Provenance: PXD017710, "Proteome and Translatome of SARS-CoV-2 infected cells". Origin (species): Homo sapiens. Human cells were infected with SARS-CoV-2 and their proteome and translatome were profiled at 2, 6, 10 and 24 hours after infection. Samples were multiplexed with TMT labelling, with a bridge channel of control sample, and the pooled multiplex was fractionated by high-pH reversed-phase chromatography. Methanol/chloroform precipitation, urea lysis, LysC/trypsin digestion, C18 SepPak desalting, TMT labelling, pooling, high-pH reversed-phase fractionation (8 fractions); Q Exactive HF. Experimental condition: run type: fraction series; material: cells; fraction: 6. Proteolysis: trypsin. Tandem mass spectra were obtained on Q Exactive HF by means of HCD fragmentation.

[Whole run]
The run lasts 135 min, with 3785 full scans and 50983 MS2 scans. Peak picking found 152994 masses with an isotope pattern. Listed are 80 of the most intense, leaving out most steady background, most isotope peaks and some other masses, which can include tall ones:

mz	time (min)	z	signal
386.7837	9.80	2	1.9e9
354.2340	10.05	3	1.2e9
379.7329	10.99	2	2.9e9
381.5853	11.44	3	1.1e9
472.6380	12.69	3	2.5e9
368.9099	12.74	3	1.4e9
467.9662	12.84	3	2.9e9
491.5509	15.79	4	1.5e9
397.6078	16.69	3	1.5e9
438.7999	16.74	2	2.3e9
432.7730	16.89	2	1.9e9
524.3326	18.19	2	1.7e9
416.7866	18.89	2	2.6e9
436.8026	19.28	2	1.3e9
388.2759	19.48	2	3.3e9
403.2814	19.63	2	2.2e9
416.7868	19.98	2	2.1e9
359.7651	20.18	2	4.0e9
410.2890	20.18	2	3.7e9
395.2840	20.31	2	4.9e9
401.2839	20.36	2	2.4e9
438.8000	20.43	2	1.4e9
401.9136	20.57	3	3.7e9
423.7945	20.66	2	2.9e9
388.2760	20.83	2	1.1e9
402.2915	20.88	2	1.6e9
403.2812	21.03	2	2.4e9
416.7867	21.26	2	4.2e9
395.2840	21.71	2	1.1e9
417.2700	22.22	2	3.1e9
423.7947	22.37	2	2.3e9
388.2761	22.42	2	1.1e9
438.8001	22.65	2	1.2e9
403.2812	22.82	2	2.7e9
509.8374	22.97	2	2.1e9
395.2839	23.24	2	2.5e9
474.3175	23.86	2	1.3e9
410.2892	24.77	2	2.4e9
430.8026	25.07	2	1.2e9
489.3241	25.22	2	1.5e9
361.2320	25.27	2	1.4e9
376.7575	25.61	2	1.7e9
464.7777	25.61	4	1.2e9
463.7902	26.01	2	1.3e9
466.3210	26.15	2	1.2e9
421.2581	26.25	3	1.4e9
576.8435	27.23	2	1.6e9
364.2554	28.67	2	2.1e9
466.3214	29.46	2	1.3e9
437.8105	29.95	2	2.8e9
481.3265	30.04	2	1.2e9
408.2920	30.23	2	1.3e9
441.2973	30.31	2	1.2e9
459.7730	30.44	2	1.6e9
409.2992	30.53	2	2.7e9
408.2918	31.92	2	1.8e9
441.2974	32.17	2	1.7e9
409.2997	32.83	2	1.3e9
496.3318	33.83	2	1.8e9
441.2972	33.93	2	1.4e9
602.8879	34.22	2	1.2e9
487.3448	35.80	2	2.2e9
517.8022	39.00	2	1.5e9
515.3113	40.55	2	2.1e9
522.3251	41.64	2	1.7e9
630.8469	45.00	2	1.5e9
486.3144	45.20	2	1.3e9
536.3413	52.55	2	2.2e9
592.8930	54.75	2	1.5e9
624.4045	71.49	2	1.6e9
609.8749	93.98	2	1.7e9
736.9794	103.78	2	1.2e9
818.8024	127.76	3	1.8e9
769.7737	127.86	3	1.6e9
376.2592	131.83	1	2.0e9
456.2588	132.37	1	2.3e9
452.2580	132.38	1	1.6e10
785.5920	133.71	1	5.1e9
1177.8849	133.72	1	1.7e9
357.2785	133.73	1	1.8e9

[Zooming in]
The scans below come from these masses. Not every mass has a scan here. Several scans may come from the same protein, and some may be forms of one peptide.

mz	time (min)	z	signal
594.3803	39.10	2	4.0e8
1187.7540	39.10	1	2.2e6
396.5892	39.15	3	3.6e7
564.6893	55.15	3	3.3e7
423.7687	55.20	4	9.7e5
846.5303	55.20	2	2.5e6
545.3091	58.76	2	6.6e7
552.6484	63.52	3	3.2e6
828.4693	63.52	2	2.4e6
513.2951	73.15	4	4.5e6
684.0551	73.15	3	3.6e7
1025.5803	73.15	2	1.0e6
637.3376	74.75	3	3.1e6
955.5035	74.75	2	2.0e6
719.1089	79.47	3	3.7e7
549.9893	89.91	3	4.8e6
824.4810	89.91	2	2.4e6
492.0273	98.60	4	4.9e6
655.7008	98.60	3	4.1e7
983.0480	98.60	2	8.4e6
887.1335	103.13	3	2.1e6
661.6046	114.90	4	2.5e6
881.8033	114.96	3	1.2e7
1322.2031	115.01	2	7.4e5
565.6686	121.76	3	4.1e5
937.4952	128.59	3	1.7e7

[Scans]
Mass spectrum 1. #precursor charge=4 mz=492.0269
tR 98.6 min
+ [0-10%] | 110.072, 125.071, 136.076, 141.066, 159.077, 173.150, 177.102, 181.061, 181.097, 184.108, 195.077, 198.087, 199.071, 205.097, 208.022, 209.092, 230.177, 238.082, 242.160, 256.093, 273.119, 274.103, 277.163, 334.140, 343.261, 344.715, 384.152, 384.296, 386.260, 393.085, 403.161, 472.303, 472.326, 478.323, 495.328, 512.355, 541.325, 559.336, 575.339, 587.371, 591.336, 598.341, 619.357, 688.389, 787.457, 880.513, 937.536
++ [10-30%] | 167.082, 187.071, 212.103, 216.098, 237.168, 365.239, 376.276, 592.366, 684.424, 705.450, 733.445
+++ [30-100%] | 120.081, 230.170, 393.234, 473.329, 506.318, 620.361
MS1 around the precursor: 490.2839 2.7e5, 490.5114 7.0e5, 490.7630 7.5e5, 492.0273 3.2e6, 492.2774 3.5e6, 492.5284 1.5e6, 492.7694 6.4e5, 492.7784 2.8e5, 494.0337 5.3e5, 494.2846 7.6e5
Peak assignments: y1 +K[+229.1629] (376.276); y2 +P (473.329); y2++ (237.168); y3 +N (587.371); y4 +P (684.424); b1 +[+229.1629]-Y (393.234); b2 +L (506.318); b3 +N (620.361); b4 +I (733.445); b5 +F (880.513); b6 +G (937.536); a1 (365.239); a2 (478.323); a3 (592.366); a4 (705.450); int(GE-CO) (159.077); int(FG-CO) (177.102); int(PN-CO) (184.108); int(GE) (187.071); int(SQ-H2O) (198.087); int(FG) (205.097); int(PN) (212.103); int(SQ) (216.098); int(GES-H2O) (256.093); int(GES) (274.103); int(FGE) (334.140); immonium F (120.081); immonium Y (136.076); whole tag (230.170)
Proposed peptides: {"[+229.1629]-YLNIFGESQPNPK[+229.1629]": "confident, 99%"}

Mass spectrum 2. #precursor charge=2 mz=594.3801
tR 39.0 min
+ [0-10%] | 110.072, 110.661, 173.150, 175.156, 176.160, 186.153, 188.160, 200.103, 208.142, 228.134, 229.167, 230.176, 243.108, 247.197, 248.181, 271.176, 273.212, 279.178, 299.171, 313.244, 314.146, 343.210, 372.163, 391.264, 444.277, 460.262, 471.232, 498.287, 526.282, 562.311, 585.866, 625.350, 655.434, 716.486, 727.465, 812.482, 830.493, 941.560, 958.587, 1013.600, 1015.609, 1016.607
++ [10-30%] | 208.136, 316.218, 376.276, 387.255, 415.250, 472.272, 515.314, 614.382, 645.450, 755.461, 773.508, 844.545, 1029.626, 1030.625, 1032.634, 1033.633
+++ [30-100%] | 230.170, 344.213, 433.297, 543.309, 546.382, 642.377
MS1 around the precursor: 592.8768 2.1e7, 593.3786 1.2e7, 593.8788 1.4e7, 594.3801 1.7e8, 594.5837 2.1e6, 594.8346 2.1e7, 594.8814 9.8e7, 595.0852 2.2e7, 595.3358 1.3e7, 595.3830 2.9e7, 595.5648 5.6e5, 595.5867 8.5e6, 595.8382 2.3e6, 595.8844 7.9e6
Peak assignments: y1 +K[+229.1629] (376.276); y2 +G (433.297); y3 +I (546.382); y4 +V (645.450); y5 +A (716.486); y6 +G (773.508); y6++ (387.255); y7 +A (844.545); b1 +[+229.1629]-N (344.213); b2 +A (415.250); b3 +G (472.272); b4 +A (543.309); b5 +V (642.377); b6 +I (755.461); b7 +G (812.482); b4-NH3 (526.282); b5-NH3 (625.350); a1 (316.218); a3 (444.277); a4 (515.314); a5 (614.382); a6 (727.465); prec-NH3++ (585.866); int(AGA) (200.103); int(GAV) (228.134); int(AGAV) (299.171); whole tag (230.170)
Proposed peptides: {"[+229.1629]-NAGAVIGK[+229.1629]": "confident, 99%"}

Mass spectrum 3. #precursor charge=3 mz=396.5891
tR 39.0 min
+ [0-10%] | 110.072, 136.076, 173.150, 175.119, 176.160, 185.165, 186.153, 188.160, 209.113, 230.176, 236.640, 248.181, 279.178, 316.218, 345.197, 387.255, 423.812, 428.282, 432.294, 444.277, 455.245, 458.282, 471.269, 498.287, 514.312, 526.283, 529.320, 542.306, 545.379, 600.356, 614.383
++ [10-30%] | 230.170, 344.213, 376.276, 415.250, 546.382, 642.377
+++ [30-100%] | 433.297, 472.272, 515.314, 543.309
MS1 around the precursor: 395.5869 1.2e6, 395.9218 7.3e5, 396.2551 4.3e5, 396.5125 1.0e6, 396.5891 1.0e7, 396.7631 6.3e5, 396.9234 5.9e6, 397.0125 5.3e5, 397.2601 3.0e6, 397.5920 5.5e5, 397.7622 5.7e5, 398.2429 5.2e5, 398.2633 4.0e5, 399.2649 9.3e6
Same neutral mass as scan 2, in a different charge state and at about the same time. Recurring here: that scan's b2, b3, b4, b5, y1, y2, y3 and y6++.
Peak assignments: y1 +K[+229.1629] (376.276); y2 +G (433.297); y3 +I (546.382); y6++ +GAV (387.255); b1 +[+229.1629]-N (344.213); b2 +A (415.250); b3 +G (472.272); b4 +A (543.309); b5 +V (642.377); b3-NH3 (455.245); b4-NH3 (526.283); a1 (316.218); a3 (444.277); a4 (515.314); a5 (614.383); whole tag (230.170)
Proposed peptides: {"[+229.1629]-NAGAVIGK[+229.1629]": "confident, 99%"}

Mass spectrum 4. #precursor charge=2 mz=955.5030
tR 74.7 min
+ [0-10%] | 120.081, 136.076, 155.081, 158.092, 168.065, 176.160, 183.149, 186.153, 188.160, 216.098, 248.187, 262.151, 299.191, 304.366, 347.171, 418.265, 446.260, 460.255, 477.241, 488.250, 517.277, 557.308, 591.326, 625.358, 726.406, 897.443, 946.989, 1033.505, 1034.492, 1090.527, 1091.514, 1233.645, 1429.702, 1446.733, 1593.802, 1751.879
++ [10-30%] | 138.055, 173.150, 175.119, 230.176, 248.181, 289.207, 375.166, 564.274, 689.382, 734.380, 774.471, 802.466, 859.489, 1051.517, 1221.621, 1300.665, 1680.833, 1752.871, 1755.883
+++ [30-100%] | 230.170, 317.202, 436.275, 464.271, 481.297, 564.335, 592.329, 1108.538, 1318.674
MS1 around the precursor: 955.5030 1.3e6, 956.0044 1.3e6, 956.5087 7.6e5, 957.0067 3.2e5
Peak assignments: y1 +R (175.119); y2 +S (262.151); y4 +QS (477.241); y5 +S (564.274); y7 +GI (734.380); y8 +Y (897.443); y10 +PG (1051.517); y11 +G (1108.538); y12 +L (1221.621); y13 +P (1318.674); y14 +Q (1446.733); y15 +F (1593.802); b1 +[+229.1629]-S (317.202); b2 +F (464.271); b3 +Q (592.329); b4 +P (689.382); b5 +L (802.466); b6 +G (859.489); b10 (1233.645); y1-NH3 (158.092); y10-H2O (1033.505); y10-NH3 (1034.492); y11-H2O (1090.527); y11-NH3 (1091.514); y13-H2O (1300.665); y14-NH3 (1429.702); b2-H2O (446.260); a1 (289.207); a2 (436.275); a3 (564.335); a5 (774.471); prec-NH3++ (946.989); int(GP) (155.081); int(SQ) (216.098); int(GPGY) (375.166); int(PGYGI) (488.250); immonium F (120.081); immonium Y (136.076); whole tag (230.170)
Proposed peptides: {"[+229.1629]-SFQPLGPGYGISQSSR": "confident, 99%"}

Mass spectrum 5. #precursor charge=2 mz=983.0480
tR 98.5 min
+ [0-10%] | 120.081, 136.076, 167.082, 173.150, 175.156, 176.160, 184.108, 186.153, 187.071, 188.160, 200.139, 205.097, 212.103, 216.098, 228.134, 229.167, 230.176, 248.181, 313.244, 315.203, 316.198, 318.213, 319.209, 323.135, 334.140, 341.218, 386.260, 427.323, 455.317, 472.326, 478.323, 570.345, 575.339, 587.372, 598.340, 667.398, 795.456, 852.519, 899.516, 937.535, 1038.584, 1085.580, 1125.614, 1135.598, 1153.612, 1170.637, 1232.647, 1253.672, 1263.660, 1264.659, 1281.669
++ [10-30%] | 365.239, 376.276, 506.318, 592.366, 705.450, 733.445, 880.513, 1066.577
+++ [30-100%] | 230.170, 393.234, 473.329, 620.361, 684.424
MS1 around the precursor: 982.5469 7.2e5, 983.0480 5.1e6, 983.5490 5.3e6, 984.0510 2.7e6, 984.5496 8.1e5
Same neutral mass as scan 1, in a different charge state and at about the same time. The peaks in common include scan 1's b3, b4, b5, b6, y1, y2, y3 and y4.
Peak assignments: y1 +K[+229.1629] (376.276); y2 +P (473.329); y3 +N (587.372); y4 +P (684.424); y6 +SQ (899.516); y8 +GE (1085.580); y9 +F (1232.647); b1 +[+229.1629]-Y (393.234); b2 +L (506.318); b3 +N (620.361); b4 +I (733.445); b5 +F (880.513); b6 +G (937.535); b7 +E (1066.577); b8 +S (1153.612); b9 +Q (1281.669); y2-H2O (455.317); y3-NH3 (570.345); y4-NH3 (667.398); y5-NH3 (795.456); b8-H2O (1135.598); b9-H2O (1263.660); a1 (365.239); a2 (478.323); a3 (592.366); a4 (705.450); a5 (852.519); a7 (1038.584); a8 (1125.614); a9 (1253.672); int(PN-CO) (184.108); int(GE) (187.071); int(LN-CO) (200.139); int(FG) (205.097); int(PN) (212.103); int(SQ) (216.098); int(LN) (228.134); int(FGE) (334.140); int(LNI) (341.218); immonium F (120.081); immonium Y (136.076); whole tag (230.170); b9-H2O 13C (1264.659)
Proposed peptides: {"[+229.1629]-YLNIFGESQPNPK[+229.1629]": "confident, 99%"}

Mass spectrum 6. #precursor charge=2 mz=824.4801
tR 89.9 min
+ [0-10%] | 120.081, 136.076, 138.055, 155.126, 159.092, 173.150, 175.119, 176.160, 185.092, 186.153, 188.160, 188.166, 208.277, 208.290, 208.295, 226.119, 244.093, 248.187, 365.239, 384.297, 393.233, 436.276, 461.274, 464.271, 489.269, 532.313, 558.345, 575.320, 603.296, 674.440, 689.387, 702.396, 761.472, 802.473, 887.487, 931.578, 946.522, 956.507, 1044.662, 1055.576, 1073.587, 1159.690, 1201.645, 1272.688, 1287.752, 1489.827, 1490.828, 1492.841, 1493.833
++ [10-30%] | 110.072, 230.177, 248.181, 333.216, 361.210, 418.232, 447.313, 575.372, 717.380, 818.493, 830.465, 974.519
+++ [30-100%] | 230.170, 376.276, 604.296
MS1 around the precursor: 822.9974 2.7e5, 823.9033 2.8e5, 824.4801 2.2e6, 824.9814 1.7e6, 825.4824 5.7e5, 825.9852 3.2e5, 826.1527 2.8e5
Peak assignments: y1 +K[+229.1629] (376.276); y2 +A (447.313); y3 +Q (575.372); y4 +V (674.440); y5 +S (761.472); y6 +G (818.493); y7 +L (931.578); y8 +L (1044.662); y9 +D (1159.690); y11 +GA (1287.752); b1 +[+229.1629]-M (361.210); b2 +G (418.232); b3 +A (489.269); b4 +D (604.296); b5 +L (717.380); b6 +L (830.465); b7 +G (887.487); b8 +S (974.519); b9 +V (1073.587); b10 +Q (1201.645); b11 +A (1272.688); y3-NH3 (558.345); b8-H2O (956.507); b9-H2O (1055.576); a1 (333.216); a3 (461.274); a5 (689.387); a6 (802.473); a8 (946.522); int(GAD) (244.093); whole tag (230.170)
Proposed peptides: {"[+229.1629]-MGADLLGSVQAK[+229.1629]": "confident, 99%"}

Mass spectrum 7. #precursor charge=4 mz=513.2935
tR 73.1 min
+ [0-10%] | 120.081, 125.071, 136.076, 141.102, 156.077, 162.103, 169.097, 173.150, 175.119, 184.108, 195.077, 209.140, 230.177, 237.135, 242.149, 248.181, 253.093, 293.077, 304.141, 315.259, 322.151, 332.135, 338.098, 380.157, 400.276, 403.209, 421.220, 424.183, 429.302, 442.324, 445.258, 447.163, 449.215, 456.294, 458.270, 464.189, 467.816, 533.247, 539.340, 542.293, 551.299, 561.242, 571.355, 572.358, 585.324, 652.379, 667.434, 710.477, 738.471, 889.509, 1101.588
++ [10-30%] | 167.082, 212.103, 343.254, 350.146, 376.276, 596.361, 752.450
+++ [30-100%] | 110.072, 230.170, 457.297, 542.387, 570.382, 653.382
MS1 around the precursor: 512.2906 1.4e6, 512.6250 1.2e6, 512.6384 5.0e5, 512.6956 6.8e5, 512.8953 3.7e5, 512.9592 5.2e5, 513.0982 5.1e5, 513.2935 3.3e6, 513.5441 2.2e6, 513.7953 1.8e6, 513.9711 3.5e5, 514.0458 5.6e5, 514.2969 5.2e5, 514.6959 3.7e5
Peak assignments: y1 +K[+229.1629] (376.276); y2 +Y (539.340); y3 +G (596.361); y4 +G (653.382); y5 +V (752.450); y6 +H (889.509); y6++ (445.258); y8 +PD (1101.588); y8++ (551.299); b1 +[+229.1629]-I (343.254); b2 +N (457.297); b3 +L (570.382); b4 +P (667.434); b5 +A (738.471); y8-H2O++ (542.293); a1 (315.259); a2 (429.302); a3 (542.387); a5 (710.477); int(PA-CO) (141.102); int(PA) (169.097); int(PN-CO) (184.108); int(HV-CO) (209.140); int(PN) (212.103); int(HV) (237.135); int(DH) (253.093); int(PDH) (350.146); int(PNPD) (424.183); int(PDHV) (449.215); int(NPDH) (464.189); int(PNPDH) (561.242); immonium H (110.072); immonium Y (136.076); whole tag (230.170)
Proposed peptides: {"[+229.1629]-INLPAPNPDHVGGYK[+229.1629]": "confident, 99%"}

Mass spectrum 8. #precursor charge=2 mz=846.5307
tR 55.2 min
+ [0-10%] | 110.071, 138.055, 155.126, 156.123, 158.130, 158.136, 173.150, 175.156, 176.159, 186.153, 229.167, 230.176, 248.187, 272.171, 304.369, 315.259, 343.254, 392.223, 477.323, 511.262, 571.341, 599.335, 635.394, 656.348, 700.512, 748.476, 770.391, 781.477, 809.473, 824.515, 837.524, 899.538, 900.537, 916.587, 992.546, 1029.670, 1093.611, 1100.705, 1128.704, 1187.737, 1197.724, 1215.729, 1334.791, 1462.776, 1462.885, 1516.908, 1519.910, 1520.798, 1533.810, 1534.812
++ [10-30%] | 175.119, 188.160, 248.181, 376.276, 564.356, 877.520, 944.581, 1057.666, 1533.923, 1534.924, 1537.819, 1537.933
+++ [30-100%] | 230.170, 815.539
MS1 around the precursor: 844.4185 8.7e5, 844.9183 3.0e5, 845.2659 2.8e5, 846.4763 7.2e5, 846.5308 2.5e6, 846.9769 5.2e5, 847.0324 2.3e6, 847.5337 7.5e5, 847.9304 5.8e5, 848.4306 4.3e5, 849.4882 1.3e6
Peak assignments: y1 +K[+229.1629] (376.276); y2 +T (477.323); y3 +S (564.356); y4 +A (635.394); y5 +L (748.476); y6 +E (877.520); y7 +D (992.546); b1 +[+229.1629]-L (343.254); b2 +K[+229.1629] (700.512); b3 +D (815.539); b4 +E (944.581); b5 +L (1057.666); b6 +A (1128.704); b7 +S (1215.729); b7-H2O (1197.724); a1 (315.259); a4 (916.587); a5 (1029.670); a6 (1100.705); a7 (1187.737); prec-H2O++ (837.524); whole tag (230.170)
Proposed peptides: {"[+229.1629]-LK[+229.1629]DELASTK[+229.1629]": "confident, 99%"}

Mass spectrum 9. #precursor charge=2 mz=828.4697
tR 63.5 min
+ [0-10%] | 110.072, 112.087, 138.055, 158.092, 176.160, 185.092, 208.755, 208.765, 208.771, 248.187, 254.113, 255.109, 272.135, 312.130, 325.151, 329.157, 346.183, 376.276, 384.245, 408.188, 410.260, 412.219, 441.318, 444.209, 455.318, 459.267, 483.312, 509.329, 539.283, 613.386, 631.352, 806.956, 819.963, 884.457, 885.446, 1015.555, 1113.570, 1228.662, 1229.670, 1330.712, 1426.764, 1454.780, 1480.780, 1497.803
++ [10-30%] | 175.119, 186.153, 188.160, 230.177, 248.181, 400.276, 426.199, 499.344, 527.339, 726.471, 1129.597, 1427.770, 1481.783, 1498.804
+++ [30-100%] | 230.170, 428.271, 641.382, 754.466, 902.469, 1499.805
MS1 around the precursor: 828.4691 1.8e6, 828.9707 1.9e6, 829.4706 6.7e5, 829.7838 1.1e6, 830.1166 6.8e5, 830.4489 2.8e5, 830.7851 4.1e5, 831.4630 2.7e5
Peak assignments: y1 +R (175.119); y3 +GN (346.183); y4 +I (459.267); y6 +AT (631.352); y9 +PSS (902.469); y10 +I (1015.555); y11 +N (1129.597); y12 +V (1228.662); b2 +[+229.1629]-PT (428.271); b3 +V (527.339); b4 +N (641.382); b5 +I (754.466); y1-NH3 (158.092); y2-NH3 (272.135); y3-NH3 (329.157); y9-H2O (884.457); y9-NH3 (885.446); b2-H2O (410.260); b3-H2O (509.329); a2 (400.276); a3 (499.344); a4 (613.386); a5 (726.471); int(PS) (185.092); int(NIPS) (412.219); int(PSSAT) (444.209); immonium R-NH3 (112.087); whole tag (230.170)
Proposed peptides: {"[+229.1629]-PTVNIPSSATIGNR": "confident, 99%"}

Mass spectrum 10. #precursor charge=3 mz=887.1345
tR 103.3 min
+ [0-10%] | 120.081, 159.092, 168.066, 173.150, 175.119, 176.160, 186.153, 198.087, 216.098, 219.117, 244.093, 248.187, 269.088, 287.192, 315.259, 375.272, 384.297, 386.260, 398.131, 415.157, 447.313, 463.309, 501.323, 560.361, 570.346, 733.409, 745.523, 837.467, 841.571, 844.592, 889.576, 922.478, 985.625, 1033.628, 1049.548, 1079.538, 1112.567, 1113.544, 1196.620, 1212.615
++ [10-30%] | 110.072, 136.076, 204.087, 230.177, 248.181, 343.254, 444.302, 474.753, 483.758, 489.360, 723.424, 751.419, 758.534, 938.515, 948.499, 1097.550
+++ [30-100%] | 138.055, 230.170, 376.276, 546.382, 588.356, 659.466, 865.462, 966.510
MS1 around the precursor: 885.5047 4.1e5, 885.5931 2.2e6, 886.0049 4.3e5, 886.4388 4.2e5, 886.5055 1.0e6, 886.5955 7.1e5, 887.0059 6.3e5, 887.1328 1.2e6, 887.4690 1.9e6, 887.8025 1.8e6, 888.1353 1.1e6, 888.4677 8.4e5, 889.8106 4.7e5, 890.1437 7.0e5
Peak assignments: y1 +K[+229.1629] (376.276); y2 +L (489.360); y3 +G (546.382); y4 +L (659.466); y5 +V (758.534); y6 +M (889.576); y8 +GS (1033.628); b1 +[+229.1629]-L (343.254); b2 +T (444.302); b3 +G (501.323); b4 +S (588.356); b5 +Y (751.419); b6 +N (865.462); b7 +T (966.510); b8 +M[+15.9949] (1113.544); b9 +V (1212.615); b4-H2O (570.346); b5-H2O (733.409); b7-H2O (948.499); b8-CH4SO (1049.548); a1 (315.259); a4 (560.361); a5 (723.424); a6 (837.467); a7 (938.515); int(NT-H2O) (198.087); int(NT) (216.098); int(NE) (244.093); int(GNNE) (415.157); immonium Y (136.076); whole tag (230.170)
Proposed peptides: {"[+229.1629]-LTGSYNTM[+15.9949]VGNNEGSMVLGLK[+229.1629]": "fairly confident, 85%", "[+229.1629]-LTGSYNTMVGNNEGSM[+15.9949]VLGLK[+229.1629]": "doubtful, 15%"}
Too few site-determining ions to place the modification firmly.

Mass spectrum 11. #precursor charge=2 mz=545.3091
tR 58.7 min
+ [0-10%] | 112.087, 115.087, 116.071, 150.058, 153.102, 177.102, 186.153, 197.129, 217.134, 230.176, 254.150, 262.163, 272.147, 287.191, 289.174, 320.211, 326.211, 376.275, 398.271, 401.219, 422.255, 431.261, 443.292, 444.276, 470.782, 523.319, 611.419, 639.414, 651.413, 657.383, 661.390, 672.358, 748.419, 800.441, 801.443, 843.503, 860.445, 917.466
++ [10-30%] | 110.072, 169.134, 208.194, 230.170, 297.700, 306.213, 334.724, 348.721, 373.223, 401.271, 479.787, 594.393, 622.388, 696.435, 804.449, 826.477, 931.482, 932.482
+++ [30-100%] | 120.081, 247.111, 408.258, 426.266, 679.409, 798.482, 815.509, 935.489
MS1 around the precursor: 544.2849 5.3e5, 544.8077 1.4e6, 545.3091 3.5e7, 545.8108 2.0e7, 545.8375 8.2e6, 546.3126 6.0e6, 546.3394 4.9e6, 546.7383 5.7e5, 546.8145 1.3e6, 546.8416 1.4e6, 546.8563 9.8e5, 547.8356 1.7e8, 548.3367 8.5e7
Peak assignments: y1 +M (150.058); y2 +P (247.111); b1 +[+229.1629]-G (287.191); b2 +R (443.292); b4 +PV (639.414); b4++ (320.211); b5 +G (696.435); b5++ (348.721); b6 +F (843.503); b6++ (422.255); b7++ +P (470.782); b2-NH3 (426.266); b3-NH3 (523.319); b4-NH3 (622.388); b5-NH3 (679.409); b6-NH3 (826.477); a4 (611.419); a6 (815.509); int(PV-CO) (169.134); int(PV) (197.129); int(PVG) (254.150); int(PVGF) (401.219); immonium R-NH3 (112.087); immonium F (120.081); whole tag (230.170)
Proposed peptides: {"[+229.1629]-GRPVGFPM": "confident, 99%"}

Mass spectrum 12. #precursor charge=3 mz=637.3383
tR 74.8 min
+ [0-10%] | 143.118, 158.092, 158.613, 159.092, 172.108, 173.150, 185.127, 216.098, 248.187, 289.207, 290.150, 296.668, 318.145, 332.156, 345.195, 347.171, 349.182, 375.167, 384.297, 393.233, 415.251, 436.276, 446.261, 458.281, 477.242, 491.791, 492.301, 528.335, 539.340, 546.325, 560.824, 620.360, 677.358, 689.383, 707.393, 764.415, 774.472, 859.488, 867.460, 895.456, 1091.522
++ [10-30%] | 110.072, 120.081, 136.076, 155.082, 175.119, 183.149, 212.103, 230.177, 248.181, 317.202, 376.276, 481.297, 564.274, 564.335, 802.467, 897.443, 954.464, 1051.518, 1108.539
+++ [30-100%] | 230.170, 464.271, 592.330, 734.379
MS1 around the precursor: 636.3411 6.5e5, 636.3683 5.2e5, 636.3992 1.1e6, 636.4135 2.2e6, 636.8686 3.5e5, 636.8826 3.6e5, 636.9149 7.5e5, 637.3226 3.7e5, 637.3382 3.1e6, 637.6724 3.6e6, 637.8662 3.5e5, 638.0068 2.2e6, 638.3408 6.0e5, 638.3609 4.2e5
The same neutral mass as scan 4, at another charge and at about the same time. The peaks in common include that scan's b6, y1, y4, y5, y7, y8, y10 and y11.
Peak assignments: y1 +R (175.119); y3 +SS (349.182); y4 +Q (477.242); y5 +S (564.274); y6 +I (677.358); y7 +G (734.379); y8 +Y (897.443); y9 +G (954.464); y10 +P (1051.518); y11 +G (1108.539); b1 +[+229.1629]-S (317.202); b2 +F (464.271); b3 +Q (592.330); b4 +P (689.383); b5 +L (802.467); b6 +G (859.488); y1-NH3 (158.092); y3-NH3 (332.156); y11-NH3 (1091.522); b2-H2O (446.261); a1 (289.207); a2 (436.276); a3 (564.335); a5 (774.472); int(GP) (155.082); int(GPG) (212.103); int(SQ) (216.098); int(PGY) (318.145); int(GPGY) (375.167); immonium F (120.081); immonium Y (136.076); whole tag (230.170)
Proposed peptides: {"[+229.1629]-SFQPLGPGYGISQSSR": "confident, 99%"}

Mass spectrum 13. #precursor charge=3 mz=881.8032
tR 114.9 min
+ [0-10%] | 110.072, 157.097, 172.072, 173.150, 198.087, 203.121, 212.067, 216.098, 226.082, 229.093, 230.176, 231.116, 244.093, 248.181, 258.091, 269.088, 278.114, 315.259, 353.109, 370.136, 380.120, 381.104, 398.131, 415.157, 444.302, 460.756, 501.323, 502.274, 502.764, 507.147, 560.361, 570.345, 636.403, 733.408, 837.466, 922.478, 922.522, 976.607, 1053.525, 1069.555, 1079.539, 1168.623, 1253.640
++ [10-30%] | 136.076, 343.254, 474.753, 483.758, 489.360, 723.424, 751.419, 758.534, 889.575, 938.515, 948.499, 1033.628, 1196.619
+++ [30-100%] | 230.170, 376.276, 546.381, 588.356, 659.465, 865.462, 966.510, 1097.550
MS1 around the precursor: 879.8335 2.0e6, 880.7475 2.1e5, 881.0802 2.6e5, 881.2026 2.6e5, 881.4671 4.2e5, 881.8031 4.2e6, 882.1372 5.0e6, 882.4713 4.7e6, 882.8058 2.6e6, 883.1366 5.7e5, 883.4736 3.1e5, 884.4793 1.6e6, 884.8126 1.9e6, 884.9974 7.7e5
Compared with scan 10, the neutral mass is about 15.99 Da lighter. Recurring here: that scan's b7, y1, y2, y3, y4, y5, y6 and y8. Moved by the same mass: scan 10's b8 to 1097.550, b9 to 1196.619.
Peak assignments: y1 +K[+229.1629] (376.276); y2 +L (489.360); y3 +G (546.381); y4 +L (659.465); y5 +V (758.534); y6 +M (889.575); y7 +S (976.607); y8 +G (1033.628); b1 +[+229.1629]-L (343.254); b2 +T (444.302); b3 +G (501.323); b4 +S (588.356); b5 +Y (751.419); b6 +N (865.462); b7 +T (966.510); b8 +M (1097.550); b9 +V (1196.619); b10 +G (1253.640); b4-H2O (570.345); b5-H2O (733.408); b7-H2O (948.499); b8-H2O (1079.539); a1 (315.259); a4 (560.361); a5 (723.424); a6 (837.466); a7 (938.515); a8 (1069.555); a9 (1168.623); int(VG) (157.097); int(GN) (172.072); int(NT-H2O) (198.087); int(MV-CO) (203.121); int(NT) (216.098); int(NE-H2O) (226.082); int(NN) (229.093); int(MV) (231.116); int(NE) (244.093); int(YN) (278.114); int(GNNE) (415.157); immonium Y (136.076); whole tag (230.170)
Proposed peptides: {"[+229.1629]-LTGSYNTMVGNNEGSMVLGLK[+229.1629]": "confident, 99%"}

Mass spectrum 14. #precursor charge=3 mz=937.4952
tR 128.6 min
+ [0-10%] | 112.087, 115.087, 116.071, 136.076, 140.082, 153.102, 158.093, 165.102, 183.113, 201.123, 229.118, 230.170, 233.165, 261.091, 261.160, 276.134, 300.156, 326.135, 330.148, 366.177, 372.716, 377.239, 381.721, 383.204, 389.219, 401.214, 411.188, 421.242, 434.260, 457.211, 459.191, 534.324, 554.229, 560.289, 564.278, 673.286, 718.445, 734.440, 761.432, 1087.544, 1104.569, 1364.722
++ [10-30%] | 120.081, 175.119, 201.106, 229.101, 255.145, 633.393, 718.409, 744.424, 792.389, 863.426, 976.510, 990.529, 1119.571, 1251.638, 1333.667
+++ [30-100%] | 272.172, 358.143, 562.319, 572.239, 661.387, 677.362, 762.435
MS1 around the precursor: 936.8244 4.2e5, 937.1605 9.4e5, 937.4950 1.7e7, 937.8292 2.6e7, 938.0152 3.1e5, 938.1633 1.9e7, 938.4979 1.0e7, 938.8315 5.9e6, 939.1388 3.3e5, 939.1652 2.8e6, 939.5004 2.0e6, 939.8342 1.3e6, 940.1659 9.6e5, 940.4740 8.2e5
Peak assignments: y1 +R (175.119); y2 +P (272.172); y3 +E (401.214); y4 +Y (564.278); y5 +L (677.362); y6 +D (792.389); y7 +A (863.426); y8 +L (976.510); y9 +Q (1104.569); y10 +F (1251.638); y11 +L (1364.722); b1 +[+229.1629]-F (377.239); b2 +G (434.260); b3 +Q (562.319); b4 +V (661.387); b5 +T (762.435); b7 +PM (990.529); b8 +E (1119.571); b10 +VD (1333.667); y1-NH3 (158.093); y2-NH3 (255.145); y3-H2O (383.204); y9-NH3 (1087.544); b5-H2O (744.424); a3 (534.324); a4 (633.393); a5 (734.440); int(VT-H2O) (183.113); int(PM-CO) (201.106); int(VT) (201.123); int(PM) (229.101); int(EV) (229.118); int(LF-CO) (233.165); int(ME) (261.091); int(LF) (261.160); int(FQ) (276.134); int(LAD) (300.156); int(TPM) (330.148); int(PME) (358.143); int(LFQ) (389.219); int(PMEV) (457.211); int(TPME) (459.191); int(PMEVD) (572.239); immonium R-NH3 (112.087); immonium F (120.081); immonium Y (136.076); whole tag (230.170)
Proposed peptides: {"[+229.1629]-FGQVTPMEVDILFQLADLYEPR": "confident, 99%"}

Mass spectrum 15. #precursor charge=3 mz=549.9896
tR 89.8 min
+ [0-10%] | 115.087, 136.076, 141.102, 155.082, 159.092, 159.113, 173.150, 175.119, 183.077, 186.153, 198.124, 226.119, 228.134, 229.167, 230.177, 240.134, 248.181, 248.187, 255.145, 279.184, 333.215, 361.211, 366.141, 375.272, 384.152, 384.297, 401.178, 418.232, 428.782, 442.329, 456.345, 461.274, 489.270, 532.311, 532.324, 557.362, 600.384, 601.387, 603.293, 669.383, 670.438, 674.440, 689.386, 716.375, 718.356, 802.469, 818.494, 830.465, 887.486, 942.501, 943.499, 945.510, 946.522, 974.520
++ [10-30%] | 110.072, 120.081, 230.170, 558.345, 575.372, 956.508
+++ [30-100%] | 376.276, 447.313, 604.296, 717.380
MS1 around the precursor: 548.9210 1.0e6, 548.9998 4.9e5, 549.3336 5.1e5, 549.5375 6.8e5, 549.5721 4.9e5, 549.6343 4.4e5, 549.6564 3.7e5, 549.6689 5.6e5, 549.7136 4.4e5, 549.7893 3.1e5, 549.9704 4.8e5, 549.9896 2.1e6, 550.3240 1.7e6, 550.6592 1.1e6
Same neutral mass as scan 6, at another charge and at about the same time. Recurring here: scan 6's b6, b7, b8, y1, y2, y3, y4 and y6.
Peak assignments: y1 +K[+229.1629] (376.276); y2 +A (447.313); y3 +Q (575.372); y4 +V (674.440); y6 +GS (818.494); b1 +[+229.1629]-M (361.211); b2 +G (418.232); b3 +A (489.270); b4 +D (604.296); b5 +L (717.380); b6 +L (830.465); b7 +G (887.486); b8 +S (974.520); y3-H2O (557.362); y3-NH3 (558.345); b8-H2O (956.508); a1 (333.215); a3 (461.274); a5 (689.386); a6 (802.469); a8 (946.522); int(VQ) (228.134); whole tag (230.170)
Proposed peptides: {"[+229.1629]-MGADLLGSVQAK[+229.1629]": "confident, 99%"}

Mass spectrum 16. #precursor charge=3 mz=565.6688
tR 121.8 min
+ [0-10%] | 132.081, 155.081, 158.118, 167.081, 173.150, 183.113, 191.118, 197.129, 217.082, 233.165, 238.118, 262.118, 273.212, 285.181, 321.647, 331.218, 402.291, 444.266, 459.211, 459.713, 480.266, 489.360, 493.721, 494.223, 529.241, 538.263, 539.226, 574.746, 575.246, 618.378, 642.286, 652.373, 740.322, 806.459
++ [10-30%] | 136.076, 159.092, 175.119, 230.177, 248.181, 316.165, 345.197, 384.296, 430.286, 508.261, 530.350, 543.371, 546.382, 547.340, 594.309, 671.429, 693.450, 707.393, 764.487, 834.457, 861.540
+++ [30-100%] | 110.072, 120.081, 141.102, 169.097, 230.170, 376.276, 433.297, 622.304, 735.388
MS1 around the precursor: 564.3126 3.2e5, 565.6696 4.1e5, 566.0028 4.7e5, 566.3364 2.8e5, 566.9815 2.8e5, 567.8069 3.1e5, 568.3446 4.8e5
Peak assignments: y1 +K[+229.1629] (376.276); y2 +G (433.297); y3 +L (546.382); y4 +F (693.450); y5 +A (764.487); y6 +P (861.540); b1 +[+229.1629]-D (345.197); b2 +Y (508.261); b3 +N (622.304); b4 +L (735.388); b5 +V (834.457); a2 (480.266); a3 (594.309); a4 (707.393); a5 (806.459); int(PA-CO) (141.102); int(PA) (169.097); int(VP) (197.129); int(PAF) (316.165); immonium F (120.081); immonium Y (136.076); whole tag (230.170)
Proposed peptides: {"[+229.1629]-DYNLVPAFLGK[+229.1629]": "confident, 99%"}

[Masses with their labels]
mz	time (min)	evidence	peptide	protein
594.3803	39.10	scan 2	[+229.1629]-NAGAVIGK[+229.1629]	HNRNPK
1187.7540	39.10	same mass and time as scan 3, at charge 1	[+229.1629]-NAGAVIGK[+229.1629]	HNRNPK
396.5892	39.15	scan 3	[+229.1629]-NAGAVIGK[+229.1629]	HNRNPK
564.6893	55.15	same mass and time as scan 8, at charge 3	[+229.1629]-LK[+229.1629]DELASTK[+229.1629]	BCAP31
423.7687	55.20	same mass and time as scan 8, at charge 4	[+229.1629]-LK[+229.1629]DELASTK[+229.1629]	BCAP31
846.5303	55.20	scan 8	[+229.1629]-LK[+229.1629]DELASTK[+229.1629]	BCAP31
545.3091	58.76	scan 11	[+229.1629]-GRPVGFPM	HNRNPK
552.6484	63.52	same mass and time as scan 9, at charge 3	[+229.1629]-PTVNIPSSATIGNR	F11R
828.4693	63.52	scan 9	[+229.1629]-PTVNIPSSATIGNR	F11R
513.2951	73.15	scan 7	[+229.1629]-INLPAPNPDHVGGYK[+229.1629]	SLC25A13
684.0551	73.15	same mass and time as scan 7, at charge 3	[+229.1629]-INLPAPNPDHVGGYK[+229.1629]	SLC25A13
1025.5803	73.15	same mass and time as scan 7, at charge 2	[+229.1629]-INLPAPNPDHVGGYK[+229.1629]	SLC25A13
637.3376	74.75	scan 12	[+229.1629]-SFQPLGPGYGISQSSR	a variant or close relative of CLASP2
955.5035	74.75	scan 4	[+229.1629]-SFQPLGPGYGISQSSR	a variant or close relative of CLASP2
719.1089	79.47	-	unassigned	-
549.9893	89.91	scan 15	[+229.1629]-MGADLLGSVQAK[+229.1629]	CLASP2 (or a close relative)
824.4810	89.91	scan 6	[+229.1629]-MGADLLGSVQAK[+229.1629]	CLASP2 (or a close relative)
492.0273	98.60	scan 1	[+229.1629]-YLNIFGESQPNPK[+229.1629]	SLC25A13
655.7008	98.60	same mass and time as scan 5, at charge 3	[+229.1629]-YLNIFGESQPNPK[+229.1629]	SLC25A13
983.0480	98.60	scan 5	[+229.1629]-YLNIFGESQPNPK[+229.1629]	SLC25A13
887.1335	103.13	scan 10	[+229.1629]-LTGSYNTM[+15.9949]VGNNEGSMVLGLK[+229.1629] (site uncertain)	SAMM50
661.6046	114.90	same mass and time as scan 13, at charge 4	[+229.1629]-LTGSYNTMVGNNEGSMVLGLK[+229.1629]	SAMM50
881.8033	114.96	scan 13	[+229.1629]-LTGSYNTMVGNNEGSMVLGLK[+229.1629]	SAMM50
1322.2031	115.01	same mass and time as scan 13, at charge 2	[+229.1629]-LTGSYNTMVGNNEGSMVLGLK[+229.1629]	SAMM50
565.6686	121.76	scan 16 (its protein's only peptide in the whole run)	[+229.1629]-DYNLVPAFLGK[+229.1629]	TADA2B (rests on one peptide)
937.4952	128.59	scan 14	[+229.1629]-FGQVTPMEVDILFQLADLYEPR	SLC25A13

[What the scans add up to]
- Scans 1, 5, 7 and 14: 3 peptides of Electrogenic aspartate/glutamate antiporter SLC25A13, mitochondrial (SLC25A13, Q9UJS0). These scans cover residues 44-56, 261-282 and 627-641 of its 675 residues.
- Scans 2, 3 and 11: 2 peptides of Heterogeneous nuclear ribonucleoprotein K (HNRNPK, P61978). These scans cover residues 53-60 and 248-255 of its 463 residues.
- Scans 4, 6, 12 and 15: 2 peptides of CLIP-associating protein 2 (CLASP2, O75122) or of its close relatives.